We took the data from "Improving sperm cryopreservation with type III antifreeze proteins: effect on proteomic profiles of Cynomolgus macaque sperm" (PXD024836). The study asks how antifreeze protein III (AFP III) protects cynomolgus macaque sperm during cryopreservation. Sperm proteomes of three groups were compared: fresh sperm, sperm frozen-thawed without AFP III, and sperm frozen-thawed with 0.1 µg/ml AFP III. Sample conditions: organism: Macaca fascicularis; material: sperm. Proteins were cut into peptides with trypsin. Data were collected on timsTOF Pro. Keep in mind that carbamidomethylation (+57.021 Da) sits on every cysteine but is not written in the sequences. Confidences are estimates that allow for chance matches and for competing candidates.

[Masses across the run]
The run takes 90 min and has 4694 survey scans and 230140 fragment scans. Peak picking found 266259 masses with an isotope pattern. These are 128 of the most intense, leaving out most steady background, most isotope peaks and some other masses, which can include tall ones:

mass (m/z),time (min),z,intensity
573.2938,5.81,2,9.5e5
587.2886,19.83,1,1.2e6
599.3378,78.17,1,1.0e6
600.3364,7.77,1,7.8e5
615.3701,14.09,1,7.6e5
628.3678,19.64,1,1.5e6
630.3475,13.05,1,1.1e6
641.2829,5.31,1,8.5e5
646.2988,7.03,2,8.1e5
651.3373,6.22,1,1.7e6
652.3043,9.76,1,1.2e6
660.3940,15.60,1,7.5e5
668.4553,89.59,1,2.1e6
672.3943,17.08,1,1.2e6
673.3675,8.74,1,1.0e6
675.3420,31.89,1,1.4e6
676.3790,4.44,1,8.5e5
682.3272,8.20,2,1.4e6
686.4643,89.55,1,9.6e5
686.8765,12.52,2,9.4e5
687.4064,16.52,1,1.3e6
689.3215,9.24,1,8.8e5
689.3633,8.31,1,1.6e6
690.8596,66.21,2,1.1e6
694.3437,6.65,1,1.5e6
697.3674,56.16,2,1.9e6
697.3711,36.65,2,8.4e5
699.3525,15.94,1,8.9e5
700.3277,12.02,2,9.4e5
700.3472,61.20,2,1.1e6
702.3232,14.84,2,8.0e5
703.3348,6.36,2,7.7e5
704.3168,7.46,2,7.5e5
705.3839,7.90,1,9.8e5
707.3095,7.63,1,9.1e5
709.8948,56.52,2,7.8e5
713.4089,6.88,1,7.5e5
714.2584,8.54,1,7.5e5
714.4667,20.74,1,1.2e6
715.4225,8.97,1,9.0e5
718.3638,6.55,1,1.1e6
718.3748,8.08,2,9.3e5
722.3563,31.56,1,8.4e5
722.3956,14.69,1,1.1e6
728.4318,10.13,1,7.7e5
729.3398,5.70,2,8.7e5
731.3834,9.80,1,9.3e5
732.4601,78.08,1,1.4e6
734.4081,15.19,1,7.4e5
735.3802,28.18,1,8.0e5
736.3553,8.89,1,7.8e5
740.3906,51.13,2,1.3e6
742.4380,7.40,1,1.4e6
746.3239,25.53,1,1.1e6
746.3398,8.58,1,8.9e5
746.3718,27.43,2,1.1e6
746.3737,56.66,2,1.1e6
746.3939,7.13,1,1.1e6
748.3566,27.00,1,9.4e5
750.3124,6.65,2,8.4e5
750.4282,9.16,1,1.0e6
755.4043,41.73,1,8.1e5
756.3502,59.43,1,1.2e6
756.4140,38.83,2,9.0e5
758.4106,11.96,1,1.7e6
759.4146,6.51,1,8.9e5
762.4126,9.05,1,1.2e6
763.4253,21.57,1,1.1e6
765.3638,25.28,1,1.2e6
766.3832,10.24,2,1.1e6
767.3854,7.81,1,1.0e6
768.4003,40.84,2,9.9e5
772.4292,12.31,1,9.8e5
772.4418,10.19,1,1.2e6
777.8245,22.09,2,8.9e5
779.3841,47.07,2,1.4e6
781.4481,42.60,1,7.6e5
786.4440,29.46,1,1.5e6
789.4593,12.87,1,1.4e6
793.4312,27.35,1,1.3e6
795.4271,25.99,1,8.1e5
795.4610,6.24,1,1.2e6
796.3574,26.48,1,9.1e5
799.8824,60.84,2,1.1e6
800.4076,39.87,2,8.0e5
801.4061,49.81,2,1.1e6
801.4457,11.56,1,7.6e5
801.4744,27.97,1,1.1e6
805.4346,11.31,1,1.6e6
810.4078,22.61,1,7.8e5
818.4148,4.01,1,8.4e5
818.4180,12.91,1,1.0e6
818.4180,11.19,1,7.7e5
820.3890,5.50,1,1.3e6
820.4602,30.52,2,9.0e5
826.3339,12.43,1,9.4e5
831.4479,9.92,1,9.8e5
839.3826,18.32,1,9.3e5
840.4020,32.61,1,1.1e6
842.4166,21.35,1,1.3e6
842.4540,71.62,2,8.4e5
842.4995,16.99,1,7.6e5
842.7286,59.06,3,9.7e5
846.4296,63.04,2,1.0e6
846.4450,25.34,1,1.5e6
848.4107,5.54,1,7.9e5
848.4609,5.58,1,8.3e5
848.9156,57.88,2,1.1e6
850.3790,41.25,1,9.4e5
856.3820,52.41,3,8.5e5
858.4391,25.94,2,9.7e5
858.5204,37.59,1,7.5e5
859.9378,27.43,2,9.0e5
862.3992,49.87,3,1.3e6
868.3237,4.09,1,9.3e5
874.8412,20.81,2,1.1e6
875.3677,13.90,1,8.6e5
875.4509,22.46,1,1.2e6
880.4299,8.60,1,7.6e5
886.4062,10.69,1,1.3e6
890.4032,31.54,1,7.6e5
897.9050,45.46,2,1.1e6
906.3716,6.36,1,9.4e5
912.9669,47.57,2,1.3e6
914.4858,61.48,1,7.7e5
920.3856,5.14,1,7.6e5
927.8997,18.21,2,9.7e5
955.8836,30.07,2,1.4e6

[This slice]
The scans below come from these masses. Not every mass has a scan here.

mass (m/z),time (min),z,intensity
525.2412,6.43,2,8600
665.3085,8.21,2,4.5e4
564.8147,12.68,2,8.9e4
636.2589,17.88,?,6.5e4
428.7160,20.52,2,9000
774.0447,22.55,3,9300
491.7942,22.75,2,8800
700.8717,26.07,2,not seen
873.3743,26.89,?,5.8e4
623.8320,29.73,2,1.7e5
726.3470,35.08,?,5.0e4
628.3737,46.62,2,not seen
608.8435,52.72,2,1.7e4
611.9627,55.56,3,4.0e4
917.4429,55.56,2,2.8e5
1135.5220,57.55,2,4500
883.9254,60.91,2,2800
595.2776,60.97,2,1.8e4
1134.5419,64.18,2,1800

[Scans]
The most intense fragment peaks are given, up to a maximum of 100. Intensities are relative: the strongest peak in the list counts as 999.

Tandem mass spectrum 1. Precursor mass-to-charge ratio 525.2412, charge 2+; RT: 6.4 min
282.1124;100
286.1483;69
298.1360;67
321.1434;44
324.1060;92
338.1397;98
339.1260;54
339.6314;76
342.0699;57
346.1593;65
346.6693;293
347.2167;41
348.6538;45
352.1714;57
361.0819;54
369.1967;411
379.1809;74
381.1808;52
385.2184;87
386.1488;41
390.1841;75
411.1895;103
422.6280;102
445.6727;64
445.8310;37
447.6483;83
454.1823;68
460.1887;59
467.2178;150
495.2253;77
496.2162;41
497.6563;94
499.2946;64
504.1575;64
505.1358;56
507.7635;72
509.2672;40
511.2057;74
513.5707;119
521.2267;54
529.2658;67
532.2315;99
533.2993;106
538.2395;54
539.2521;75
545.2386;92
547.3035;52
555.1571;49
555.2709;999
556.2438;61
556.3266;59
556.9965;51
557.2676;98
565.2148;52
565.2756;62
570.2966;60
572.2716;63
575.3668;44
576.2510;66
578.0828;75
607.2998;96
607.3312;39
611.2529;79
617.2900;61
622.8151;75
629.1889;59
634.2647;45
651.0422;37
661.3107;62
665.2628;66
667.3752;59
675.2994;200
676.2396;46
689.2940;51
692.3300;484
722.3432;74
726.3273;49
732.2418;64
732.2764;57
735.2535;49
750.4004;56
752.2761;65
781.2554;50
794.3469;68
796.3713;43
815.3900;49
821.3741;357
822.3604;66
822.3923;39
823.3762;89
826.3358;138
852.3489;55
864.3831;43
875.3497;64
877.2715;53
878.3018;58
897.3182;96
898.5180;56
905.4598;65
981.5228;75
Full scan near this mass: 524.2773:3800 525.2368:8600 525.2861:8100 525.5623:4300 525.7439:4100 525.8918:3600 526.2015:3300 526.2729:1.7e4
Best hit: DLEHWHGR, probable, 95%
Assigned peaks: 346.67: y(5) 2+, 352.17: y(3)-NH3, 369.20: y(3), 411.19: y(6) 2+, 555.27: y(4), 675.30: y(5)-NH3, 692.33: y(5), 821.37: y(6)

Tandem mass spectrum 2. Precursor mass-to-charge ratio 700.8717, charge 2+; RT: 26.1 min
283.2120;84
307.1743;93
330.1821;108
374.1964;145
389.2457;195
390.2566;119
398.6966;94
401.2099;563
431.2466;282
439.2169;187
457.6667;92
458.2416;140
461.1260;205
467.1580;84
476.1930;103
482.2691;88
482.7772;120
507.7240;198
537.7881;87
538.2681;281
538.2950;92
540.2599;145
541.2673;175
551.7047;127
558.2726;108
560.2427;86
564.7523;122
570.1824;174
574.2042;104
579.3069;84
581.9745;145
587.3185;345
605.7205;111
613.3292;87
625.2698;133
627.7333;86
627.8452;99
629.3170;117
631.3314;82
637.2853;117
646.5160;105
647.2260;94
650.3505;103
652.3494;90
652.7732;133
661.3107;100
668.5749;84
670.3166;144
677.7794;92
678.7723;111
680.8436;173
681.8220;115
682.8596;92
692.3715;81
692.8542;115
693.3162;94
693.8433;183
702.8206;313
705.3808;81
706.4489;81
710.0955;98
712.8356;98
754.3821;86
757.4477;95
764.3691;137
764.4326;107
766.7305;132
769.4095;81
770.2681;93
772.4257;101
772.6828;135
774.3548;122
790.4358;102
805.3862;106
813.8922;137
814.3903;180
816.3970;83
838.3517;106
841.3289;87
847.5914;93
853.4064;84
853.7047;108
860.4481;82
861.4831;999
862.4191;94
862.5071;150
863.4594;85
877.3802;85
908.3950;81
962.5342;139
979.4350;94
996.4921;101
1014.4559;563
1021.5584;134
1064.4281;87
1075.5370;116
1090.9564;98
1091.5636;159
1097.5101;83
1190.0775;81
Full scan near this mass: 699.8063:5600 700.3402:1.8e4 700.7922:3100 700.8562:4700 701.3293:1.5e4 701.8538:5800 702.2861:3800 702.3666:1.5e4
Best hit: none found

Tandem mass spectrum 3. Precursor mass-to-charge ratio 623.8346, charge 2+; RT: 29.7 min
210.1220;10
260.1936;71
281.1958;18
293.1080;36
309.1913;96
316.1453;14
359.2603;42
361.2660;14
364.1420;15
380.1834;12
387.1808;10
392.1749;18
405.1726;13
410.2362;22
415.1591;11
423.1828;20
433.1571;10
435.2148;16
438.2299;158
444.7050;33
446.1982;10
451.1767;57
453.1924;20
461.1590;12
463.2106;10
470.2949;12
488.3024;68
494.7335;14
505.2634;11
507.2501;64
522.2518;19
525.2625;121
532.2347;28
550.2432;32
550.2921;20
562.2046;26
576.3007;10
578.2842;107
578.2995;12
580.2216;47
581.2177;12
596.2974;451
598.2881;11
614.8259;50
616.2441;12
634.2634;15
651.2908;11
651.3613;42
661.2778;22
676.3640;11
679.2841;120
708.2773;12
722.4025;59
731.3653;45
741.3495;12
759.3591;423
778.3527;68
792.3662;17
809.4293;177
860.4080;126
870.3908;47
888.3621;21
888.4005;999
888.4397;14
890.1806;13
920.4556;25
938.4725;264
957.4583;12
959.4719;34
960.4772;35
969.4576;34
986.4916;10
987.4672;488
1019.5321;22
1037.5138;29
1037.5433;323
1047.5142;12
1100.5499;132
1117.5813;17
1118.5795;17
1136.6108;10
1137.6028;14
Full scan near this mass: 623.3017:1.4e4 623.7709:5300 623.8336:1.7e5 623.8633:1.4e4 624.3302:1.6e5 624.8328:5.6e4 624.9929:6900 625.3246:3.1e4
Best hit: unidentified

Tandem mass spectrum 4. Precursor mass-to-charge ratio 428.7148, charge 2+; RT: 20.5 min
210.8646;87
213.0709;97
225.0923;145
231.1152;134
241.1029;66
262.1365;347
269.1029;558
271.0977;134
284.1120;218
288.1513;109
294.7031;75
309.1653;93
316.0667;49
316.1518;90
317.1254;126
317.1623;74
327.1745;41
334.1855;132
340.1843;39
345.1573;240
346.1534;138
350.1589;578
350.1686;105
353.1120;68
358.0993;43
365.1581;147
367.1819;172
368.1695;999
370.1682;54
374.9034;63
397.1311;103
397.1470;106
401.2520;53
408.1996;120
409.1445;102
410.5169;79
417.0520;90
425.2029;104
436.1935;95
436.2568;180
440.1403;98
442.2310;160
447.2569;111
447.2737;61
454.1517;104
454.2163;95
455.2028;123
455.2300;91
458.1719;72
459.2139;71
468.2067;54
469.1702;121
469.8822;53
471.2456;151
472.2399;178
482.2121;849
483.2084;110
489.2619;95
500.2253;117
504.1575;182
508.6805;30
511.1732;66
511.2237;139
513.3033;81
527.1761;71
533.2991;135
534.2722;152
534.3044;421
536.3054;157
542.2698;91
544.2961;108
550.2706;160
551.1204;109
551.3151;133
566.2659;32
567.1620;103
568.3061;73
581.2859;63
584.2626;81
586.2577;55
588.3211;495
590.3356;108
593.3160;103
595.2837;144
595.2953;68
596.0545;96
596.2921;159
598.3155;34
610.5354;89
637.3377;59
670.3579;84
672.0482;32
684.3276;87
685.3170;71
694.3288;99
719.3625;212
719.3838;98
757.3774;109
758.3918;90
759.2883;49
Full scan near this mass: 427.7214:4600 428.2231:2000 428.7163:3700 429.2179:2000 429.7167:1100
Best hit: HMVNLDK, probable, 95%
Assigned peaks: 262.14: y(2), 269.10: b(2), 345.16: int MVN, 350.16: b(3)-H2O, 368.17: b(3), 454.22: a(4), 471.25: y(4)-H2O, 472.24: y(4)-NH3, 482.21: b(4), 489.26: y(4), 588.32: y(5), 595.30: b(5), 719.36: y(6)

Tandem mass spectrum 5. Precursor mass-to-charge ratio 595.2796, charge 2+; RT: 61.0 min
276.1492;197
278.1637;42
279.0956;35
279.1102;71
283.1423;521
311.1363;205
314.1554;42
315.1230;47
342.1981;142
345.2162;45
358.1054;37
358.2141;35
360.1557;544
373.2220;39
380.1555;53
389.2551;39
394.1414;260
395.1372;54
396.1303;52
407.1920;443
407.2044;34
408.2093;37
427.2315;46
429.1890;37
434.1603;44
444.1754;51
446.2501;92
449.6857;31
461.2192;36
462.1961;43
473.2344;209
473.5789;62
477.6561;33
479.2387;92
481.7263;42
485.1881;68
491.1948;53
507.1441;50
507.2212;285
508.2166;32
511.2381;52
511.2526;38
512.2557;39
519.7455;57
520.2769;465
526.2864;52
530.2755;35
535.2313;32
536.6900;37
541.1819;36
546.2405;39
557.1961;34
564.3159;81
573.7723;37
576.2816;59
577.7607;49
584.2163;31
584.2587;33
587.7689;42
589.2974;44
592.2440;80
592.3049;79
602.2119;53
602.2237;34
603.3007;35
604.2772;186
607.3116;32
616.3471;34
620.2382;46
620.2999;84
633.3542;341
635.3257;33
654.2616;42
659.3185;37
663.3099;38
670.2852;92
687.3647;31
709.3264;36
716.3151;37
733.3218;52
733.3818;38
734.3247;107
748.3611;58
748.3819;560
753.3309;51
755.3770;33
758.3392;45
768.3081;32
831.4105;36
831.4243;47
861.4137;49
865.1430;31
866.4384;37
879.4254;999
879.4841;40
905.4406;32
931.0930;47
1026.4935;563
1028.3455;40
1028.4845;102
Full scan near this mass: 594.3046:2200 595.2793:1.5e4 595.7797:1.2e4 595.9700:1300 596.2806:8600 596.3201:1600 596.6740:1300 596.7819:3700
Best hit: YFMDLLMEK, secure, 99%
Assigned peaks: 276.15: y(2), 283.14: a(2), 311.14: b(2), 342.20: int DLL, 358.21: int LLM, 360.16: int MDL, 394.14: int FMD, 407.19: y(3), 507.22: int FMDL, 520.28: y(4), 557.20: b(4), 633.35: y(5), 670.29: b(5), 748.38: y(6), 861.41: y(7)-H2O, 879.43: y(7), 1026.49: y(8)

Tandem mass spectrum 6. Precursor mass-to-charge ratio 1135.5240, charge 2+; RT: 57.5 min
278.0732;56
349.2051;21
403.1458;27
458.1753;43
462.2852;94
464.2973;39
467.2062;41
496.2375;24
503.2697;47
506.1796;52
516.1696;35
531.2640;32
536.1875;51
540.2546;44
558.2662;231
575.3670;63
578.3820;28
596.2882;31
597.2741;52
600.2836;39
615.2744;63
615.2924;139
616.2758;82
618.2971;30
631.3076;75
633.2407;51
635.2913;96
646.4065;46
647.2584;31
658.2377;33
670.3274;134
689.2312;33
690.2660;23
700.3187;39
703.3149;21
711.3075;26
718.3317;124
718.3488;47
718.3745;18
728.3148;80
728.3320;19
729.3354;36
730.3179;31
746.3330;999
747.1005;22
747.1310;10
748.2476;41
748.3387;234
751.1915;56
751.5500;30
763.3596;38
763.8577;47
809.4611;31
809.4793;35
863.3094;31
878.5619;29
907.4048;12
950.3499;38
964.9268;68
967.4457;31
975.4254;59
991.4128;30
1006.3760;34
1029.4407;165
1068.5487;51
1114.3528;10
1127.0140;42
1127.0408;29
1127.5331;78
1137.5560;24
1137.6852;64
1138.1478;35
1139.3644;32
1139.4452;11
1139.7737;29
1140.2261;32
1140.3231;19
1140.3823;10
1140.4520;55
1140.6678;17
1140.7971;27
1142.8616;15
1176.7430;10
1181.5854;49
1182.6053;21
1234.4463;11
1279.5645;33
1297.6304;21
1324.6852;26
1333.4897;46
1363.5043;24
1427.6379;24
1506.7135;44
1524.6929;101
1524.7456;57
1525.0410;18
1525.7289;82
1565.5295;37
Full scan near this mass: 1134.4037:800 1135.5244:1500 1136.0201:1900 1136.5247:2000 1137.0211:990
Best hit: VLEDTGMPMDDEQYALLTTK, secure, 99%
Assigned peaks: 349.21: y(3), 462.29: y(4), 540.25: b(5)-H2O, 558.27: b(5), 575.37: y(5), 597.27: b(6)-H2O, 615.29: b(6), 646.41: y(6), 718.33: a(7), 728.33: b(7)-H2O, 746.33: b(7), 809.48: y(7), 907.40: y(16) 2+, 964.93: y(17) 2+, 1029.44: y(18) 2+, 1127.01: prec-NH3 2+, 1181.59: y(10), 1333.49: b(12), 1427.64: y(12), 1506.71: y(13)-H2O, 1524.75: y(13)

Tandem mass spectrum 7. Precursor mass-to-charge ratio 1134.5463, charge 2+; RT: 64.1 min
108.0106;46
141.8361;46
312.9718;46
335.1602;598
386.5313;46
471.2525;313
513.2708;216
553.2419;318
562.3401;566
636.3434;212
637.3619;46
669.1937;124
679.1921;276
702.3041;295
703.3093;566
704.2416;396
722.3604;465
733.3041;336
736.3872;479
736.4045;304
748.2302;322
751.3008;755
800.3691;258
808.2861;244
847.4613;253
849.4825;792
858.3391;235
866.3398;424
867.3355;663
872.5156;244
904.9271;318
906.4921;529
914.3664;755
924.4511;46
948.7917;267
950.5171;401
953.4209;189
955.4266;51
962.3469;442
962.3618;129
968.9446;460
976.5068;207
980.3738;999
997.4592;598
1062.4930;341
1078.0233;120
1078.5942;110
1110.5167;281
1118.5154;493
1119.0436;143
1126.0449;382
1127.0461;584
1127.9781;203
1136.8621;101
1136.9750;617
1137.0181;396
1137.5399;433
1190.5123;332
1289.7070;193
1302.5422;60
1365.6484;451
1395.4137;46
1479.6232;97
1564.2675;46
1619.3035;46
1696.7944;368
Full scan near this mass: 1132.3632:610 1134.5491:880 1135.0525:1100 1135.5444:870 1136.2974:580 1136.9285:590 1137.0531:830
Best hit: YLEDTEDNPIQTITFNINK, probable, 90%
Assigned peaks: 471.25: y(4)-NH3, 636.34: y(11)-NH3 2+, 733.30: b(6)-H2O, 736.40: y(6), 751.30: b(6), 849.48: y(7), 866.34: b(7), 950.52: y(8), 962.36: b(8)-H2O, 980.37: b(8), 1078.59: y(9), 1126.04: prec-NH3 2+, 1190.51: b(10)

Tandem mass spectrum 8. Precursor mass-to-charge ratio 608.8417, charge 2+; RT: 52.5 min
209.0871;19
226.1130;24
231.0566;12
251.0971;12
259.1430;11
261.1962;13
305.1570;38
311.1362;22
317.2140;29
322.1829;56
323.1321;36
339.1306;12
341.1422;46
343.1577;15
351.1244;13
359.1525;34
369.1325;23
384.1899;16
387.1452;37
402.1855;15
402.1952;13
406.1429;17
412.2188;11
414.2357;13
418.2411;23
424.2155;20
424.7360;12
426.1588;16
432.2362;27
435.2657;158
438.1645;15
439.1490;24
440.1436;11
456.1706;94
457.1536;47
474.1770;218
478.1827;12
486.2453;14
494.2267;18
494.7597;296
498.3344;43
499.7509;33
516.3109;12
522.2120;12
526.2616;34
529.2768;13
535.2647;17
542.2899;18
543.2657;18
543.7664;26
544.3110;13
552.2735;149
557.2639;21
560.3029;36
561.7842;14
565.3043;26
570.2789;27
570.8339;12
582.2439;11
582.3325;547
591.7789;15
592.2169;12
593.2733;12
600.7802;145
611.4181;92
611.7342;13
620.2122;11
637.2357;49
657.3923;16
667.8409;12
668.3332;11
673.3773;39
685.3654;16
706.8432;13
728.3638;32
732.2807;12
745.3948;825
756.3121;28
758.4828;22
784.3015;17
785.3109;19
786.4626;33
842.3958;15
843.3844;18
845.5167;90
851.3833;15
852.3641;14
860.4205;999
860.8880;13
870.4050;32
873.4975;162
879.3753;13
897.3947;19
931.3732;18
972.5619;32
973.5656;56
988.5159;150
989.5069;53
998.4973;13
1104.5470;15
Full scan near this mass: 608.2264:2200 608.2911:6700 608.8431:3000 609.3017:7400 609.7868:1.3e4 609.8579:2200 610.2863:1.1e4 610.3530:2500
Best hit: FPVSILQN(+0.98)GIK, favoured, 65%
Assigned peaks: 317.21: y(3), 432.24: y(4), 516.31: a(5), 543.27: y(5)-NH3, 544.31: b(5), 560.30: y(5), 657.39: b(6), 673.38: y(6), 786.46: y(7), 873.50: y(8), 972.56: y(9)

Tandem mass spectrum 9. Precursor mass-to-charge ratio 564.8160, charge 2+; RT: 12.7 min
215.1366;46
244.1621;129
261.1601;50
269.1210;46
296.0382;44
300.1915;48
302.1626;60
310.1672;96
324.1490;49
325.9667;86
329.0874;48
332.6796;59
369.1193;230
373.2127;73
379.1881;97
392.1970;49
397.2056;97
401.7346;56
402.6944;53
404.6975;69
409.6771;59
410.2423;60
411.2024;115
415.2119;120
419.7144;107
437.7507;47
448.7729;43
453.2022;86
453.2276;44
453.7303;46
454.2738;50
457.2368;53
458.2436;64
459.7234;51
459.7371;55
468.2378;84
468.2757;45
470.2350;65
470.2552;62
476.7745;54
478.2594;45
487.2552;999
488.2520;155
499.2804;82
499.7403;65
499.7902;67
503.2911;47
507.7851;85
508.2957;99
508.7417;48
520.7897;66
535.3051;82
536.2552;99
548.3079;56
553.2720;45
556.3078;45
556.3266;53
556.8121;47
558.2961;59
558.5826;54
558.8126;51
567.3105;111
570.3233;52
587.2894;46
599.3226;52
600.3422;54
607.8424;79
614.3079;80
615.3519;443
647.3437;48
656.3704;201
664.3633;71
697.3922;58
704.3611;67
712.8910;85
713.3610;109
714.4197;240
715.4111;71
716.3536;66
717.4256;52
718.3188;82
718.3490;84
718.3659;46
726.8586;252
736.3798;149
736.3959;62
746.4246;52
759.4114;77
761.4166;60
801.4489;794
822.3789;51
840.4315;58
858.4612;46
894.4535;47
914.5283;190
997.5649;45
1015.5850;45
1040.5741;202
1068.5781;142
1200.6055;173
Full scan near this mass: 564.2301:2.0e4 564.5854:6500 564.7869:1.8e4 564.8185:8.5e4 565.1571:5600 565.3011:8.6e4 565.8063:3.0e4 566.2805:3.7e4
Best hit: (+42.01)-ATLSVKPSQR, secure, 99%
Assigned peaks: 300.19: a(3), 310.17: b(3)-H2O, 397.21: b(4)-H2O, 415.21: b(4), 448.77: y(8)-H2O 2+, 470.24: y(4)-NH3, 487.26: y(4), 499.28: y(9)-H2O 2+, 499.79: y(9)-NH3 2+, 508.30: y(9) 2+, 556.31: prec-NH3 2+, 556.81: prec-NH3 2+ isotope, 615.35: y(5), 697.39: y(6)-NH3, 714.42: y(6), 801.45: y(7), 914.53: y(8), 997.56: y(9)-H2O, 1015.59: y(9)

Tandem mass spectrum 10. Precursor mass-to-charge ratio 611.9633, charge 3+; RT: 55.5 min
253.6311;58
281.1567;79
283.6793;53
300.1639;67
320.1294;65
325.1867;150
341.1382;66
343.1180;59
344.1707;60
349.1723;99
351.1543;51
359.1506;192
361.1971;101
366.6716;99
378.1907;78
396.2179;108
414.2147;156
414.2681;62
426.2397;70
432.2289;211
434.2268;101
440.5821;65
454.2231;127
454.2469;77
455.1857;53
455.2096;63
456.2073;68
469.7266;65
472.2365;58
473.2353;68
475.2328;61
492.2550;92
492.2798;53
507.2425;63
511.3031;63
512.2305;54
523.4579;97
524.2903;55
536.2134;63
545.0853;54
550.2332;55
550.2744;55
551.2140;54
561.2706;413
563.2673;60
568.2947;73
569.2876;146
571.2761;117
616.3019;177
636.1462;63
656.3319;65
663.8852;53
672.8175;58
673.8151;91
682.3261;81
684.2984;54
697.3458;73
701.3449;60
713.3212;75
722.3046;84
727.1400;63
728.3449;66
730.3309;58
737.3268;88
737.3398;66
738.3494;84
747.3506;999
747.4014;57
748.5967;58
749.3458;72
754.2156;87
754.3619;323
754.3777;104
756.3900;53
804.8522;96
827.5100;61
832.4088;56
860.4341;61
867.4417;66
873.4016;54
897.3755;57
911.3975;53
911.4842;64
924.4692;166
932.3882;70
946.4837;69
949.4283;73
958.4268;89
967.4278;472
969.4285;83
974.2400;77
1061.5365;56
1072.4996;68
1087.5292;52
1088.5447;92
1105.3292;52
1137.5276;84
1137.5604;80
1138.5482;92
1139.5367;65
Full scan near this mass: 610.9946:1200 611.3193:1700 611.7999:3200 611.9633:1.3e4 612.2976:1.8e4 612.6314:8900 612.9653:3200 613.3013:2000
Best hit: ITQEPQGLGYWEAWR, secure, 99%
Assigned peaks: 325.19: b(3)-H2O, 344.17: y(2)-NH3, 359.15: int TQE, 361.20: y(2), 396.22: int PQGL, 432.23: y(3), 454.22: b(4)-H2O, 455.21: b(4)-NH3, 456.21: int TQEP, 472.24: b(4), 561.27: y(4), 569.29: b(5), 616.30: int PQGLGY, 672.82: y(11)-H2O 2+, 697.35: b(6), 730.33: y(5)-NH3, 737.34: b(7)-NH3, 747.35: y(5), 754.38: b(7), 867.44: b(8), 924.47: b(9), 949.43: y(7)-H2O, 967.43: y(7), 1087.53: b(10), 1137.56: y(9)

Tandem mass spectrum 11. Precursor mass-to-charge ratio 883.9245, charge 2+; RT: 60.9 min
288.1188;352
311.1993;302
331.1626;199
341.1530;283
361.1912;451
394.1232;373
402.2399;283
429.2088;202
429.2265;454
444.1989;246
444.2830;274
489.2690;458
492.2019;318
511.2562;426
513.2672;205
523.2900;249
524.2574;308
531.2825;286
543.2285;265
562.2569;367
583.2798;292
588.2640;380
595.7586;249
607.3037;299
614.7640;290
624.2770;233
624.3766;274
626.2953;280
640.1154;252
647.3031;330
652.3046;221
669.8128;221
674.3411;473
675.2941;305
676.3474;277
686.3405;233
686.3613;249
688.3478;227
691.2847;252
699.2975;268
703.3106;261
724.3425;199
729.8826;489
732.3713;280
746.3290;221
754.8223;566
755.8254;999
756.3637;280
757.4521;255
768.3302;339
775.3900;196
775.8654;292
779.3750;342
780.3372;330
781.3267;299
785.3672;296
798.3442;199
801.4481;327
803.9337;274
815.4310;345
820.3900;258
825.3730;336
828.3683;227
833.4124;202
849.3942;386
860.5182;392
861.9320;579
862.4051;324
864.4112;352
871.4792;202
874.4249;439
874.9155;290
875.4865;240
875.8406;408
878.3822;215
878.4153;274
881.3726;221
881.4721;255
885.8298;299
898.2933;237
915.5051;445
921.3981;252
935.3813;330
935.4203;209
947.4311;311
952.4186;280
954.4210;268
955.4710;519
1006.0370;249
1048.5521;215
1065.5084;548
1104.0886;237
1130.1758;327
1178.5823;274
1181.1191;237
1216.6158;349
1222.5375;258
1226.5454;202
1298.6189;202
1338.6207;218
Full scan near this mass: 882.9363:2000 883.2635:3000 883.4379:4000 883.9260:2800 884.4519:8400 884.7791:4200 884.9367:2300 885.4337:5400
Best hit: SLEVICLANDQYWR, uncertain, 60%
Assigned peaks: 361.19: y(2), 429.23: b(4), 524.26: y(3), 652.30: y(4), 669.81: y(10) 2+, 815.43: b(7), 874.92: prec-H2O 2+, 881.37: y(6), 935.38: y(7)-NH3, 952.42: y(7), 1065.51: y(8), 1226.55: b(11)-NH3, 1338.62: y(10)

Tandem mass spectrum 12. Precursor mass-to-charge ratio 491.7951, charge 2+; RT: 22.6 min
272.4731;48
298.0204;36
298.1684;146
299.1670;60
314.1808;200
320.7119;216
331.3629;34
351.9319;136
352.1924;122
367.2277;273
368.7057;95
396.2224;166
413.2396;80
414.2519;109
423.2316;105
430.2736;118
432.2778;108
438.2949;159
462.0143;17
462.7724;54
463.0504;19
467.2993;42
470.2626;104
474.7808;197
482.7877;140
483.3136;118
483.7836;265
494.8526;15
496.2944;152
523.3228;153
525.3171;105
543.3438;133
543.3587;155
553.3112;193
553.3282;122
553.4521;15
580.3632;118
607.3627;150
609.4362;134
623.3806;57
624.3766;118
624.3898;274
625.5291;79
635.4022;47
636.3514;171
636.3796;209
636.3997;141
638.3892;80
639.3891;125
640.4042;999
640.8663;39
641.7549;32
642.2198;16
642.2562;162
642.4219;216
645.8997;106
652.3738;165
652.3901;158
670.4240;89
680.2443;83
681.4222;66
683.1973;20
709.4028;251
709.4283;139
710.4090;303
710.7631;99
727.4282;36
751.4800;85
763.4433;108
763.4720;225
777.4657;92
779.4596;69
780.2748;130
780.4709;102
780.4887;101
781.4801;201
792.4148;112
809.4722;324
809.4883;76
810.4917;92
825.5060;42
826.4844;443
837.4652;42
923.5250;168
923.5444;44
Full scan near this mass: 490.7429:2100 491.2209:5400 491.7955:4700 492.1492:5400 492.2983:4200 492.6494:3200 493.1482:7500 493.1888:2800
Best hit: RWPIVGVR, probable, 90%
Assigned peaks: 314.18: y(3)-NH3, 320.71: y(6) 2+, 396.22: b(7)-NH3 2+, 430.27: y(4), 482.79: prec-H2O 2+, 543.36: y(5), 553.33: b(4), 623.38: y(6)-NH3, 624.39: a(5), 640.40: y(6), 652.39: b(5), 709.40: b(6), 809.47: y(7)-NH3, 826.48: y(7)

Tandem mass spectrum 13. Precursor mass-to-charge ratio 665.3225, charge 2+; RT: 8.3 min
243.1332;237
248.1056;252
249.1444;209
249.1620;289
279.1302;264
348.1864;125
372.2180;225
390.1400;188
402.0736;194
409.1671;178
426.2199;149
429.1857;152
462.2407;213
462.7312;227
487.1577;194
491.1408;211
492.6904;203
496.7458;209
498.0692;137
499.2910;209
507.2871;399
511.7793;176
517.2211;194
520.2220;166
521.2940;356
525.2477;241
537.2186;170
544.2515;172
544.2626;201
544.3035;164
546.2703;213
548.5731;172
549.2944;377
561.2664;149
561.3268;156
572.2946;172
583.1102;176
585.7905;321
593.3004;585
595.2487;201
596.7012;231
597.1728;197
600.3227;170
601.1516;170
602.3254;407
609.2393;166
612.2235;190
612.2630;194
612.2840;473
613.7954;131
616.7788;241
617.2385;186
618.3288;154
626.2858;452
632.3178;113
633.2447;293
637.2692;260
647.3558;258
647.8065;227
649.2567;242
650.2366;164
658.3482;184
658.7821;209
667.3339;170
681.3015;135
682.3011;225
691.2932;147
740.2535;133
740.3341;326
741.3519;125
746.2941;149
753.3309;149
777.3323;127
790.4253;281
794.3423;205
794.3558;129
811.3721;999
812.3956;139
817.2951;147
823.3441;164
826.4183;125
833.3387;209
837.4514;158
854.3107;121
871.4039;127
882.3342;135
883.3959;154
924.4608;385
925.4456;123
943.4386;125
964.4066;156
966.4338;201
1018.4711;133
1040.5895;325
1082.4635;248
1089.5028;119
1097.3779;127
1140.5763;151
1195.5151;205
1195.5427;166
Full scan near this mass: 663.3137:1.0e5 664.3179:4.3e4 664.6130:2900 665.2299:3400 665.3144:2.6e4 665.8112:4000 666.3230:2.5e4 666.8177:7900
Best hit: IEYLAQGENHR, secure, 99%
Assigned peaks: 243.13: b(2), 426.22: y(3), 462.73: y(8) 2+, 544.26: y(9) 2+, 572.29: b(5)-H2O, 595.25: y(5)-NH3, 612.28: y(5), 740.33: y(6), 794.36: y(7)-NH3, 811.37: y(7), 924.46: y(8), 1018.47: b(9)

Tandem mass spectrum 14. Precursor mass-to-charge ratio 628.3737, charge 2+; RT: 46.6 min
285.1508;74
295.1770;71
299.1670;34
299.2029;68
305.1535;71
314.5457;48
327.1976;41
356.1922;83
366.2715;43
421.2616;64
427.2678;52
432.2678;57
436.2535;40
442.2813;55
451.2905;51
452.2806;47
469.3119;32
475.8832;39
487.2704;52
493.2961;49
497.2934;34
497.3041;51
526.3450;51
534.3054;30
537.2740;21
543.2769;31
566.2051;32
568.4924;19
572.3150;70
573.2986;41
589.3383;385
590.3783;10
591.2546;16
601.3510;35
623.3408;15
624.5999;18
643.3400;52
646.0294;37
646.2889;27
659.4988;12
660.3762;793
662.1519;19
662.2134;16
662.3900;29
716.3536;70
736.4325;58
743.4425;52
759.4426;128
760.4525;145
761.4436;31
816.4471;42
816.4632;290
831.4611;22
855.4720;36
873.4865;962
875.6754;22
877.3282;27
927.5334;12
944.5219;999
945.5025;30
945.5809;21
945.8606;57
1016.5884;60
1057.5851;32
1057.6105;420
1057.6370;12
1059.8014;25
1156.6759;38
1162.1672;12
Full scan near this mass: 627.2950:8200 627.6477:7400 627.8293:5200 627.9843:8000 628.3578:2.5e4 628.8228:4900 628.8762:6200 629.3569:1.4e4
Best hit: VVLAGGVAPAVFR, secure, 99%
Assigned peaks: 285.15: int AGGV, 299.17: int LAGG, 305.15: y(2)-NH3, 469.31: a(6), 497.30: b(6), 572.32: y(5)-NH3, 589.34: y(5), 660.38: y(6), 759.44: y(7), 816.46: y(8), 873.49: y(9), 944.52: y(10), 1057.61: y(11), 1156.68: y(12)

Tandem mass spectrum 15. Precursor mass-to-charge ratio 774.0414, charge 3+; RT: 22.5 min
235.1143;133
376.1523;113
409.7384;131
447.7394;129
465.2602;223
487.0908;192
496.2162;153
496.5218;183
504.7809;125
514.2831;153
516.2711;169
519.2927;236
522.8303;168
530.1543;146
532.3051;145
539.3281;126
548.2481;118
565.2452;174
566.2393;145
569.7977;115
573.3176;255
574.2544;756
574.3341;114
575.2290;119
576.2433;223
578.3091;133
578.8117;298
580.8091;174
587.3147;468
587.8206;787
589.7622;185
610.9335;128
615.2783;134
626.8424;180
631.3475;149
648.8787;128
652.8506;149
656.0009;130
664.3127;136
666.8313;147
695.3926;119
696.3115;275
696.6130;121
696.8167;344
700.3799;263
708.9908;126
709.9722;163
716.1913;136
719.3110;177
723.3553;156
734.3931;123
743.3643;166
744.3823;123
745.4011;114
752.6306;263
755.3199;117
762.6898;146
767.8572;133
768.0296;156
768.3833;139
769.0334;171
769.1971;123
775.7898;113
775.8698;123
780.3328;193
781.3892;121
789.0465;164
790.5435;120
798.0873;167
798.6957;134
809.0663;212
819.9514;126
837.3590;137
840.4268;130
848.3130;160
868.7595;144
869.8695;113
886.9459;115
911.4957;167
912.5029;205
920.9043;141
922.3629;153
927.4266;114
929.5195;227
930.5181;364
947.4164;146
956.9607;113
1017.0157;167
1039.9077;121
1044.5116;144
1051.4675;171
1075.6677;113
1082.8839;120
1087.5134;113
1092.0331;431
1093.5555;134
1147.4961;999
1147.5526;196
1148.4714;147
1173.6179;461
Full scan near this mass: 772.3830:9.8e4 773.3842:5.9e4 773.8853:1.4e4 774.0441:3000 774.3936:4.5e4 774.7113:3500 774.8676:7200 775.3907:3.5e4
Best hit: HPLKPDIQPFPQSASESCPGK, probable, 90%
Assigned peaks: 235.11: b(2), 465.26: b(8) 2+, 504.78: b(9)-H2O 2+, 548.25: y(5), 565.25: y(11)-H2O 2+, 574.25: y(11) 2+, 578.31: b(10)-H2O 2+, 578.81: b(10)-NH3 2+, 587.31: b(10) 2+, 626.84: b(11)-H2O 2+, 696.31: y(13) 2+, 696.82: y(13) 2+ isotope, 734.39: b(13)-H2O 2+, 768.03: prec-H2O 3+, 886.95: b(16) 2+, 911.50: b(8)-H2O, 929.52: b(8), 1087.51: b(20) 2+, 1092.03: y(20) 2+, 1147.50: y(11), 1173.62: b(10)

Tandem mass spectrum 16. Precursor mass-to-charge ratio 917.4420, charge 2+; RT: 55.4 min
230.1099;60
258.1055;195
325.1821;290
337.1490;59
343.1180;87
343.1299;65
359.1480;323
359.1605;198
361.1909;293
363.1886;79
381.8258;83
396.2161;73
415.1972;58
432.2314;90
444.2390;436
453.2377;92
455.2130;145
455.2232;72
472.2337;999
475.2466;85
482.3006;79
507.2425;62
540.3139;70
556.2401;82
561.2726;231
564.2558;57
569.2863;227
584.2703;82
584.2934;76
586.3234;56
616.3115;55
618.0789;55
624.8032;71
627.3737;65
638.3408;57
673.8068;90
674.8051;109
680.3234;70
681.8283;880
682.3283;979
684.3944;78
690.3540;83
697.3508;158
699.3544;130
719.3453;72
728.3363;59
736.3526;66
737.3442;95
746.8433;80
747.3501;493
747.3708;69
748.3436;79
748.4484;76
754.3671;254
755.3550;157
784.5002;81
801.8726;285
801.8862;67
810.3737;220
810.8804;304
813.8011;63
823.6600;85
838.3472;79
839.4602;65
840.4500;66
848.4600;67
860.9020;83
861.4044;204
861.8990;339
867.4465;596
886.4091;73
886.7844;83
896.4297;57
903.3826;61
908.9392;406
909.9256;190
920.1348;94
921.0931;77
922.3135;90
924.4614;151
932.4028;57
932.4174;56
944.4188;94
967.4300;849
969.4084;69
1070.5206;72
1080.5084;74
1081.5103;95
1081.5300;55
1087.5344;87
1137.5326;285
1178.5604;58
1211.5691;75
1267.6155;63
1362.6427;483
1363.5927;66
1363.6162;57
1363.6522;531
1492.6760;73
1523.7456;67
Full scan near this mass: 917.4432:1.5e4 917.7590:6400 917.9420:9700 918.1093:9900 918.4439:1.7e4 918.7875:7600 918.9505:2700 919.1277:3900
The same neutral mass as scan 10, in a different charge state and at about the same time. Recurring here: scan 10's b(8), b(9), b(10), y(2), y(3), y(4), y(5) and y(7).
Best hit: ITQEPQGLGYWEAWR, secure, 99%
Assigned peaks: 230.11: int TQ, 258.11: int QE, 325.18: b(3)-H2O, 361.19: y(2), 432.23: y(3), 444.24: a(4), 453.24: int PQGLG, 455.21: b(4)-NH3, 472.23: b(4), 561.27: y(4), 569.29: b(5), 680.32: b(6)-NH3, 681.83: y(11) 2+, 682.33: y(11) 2+ isotope, 697.35: b(6), 736.35: b(7)-H2O, 737.34: b(7)-NH3, 747.35: y(5), 754.37: b(7), 810.37: y(13) 2+, 810.88: y(13) 2+ isotope, 860.90: y(14) 2+, 867.45: b(8), 924.46: b(9), 967.43: y(7), 1080.51: y(8), 1081.51: y(8) isotope, 1087.53: b(10), 1137.53: y(9), 1362.64: y(11), 1363.65: y(11) isotope

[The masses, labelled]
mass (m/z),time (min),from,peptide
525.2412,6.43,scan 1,DLEHWHGR
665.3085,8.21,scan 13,IEYLAQGENHR
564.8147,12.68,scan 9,(+42.01)-ATLSVKPSQR
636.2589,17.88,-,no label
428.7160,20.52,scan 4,HMVNLDK
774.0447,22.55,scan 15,HPLKPDIQPFPQSASESCPGK
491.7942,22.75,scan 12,RWPIVGVR
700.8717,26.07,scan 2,no label
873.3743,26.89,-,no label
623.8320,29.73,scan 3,no label
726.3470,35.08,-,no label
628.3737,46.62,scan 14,VVLAGGVAPAVFR
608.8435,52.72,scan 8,FPVSILQN(+0.98)GIK (uncertain)
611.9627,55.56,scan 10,ITQEPQGLGYWEAWR
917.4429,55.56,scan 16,ITQEPQGLGYWEAWR
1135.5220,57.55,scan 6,VLEDTGMPMDDEQYALLTTK
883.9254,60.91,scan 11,SLEVICLANDQYWR (uncertain)
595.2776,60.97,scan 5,YFMDLLMEK
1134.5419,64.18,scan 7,YLEDTEDNPIQTITFNINK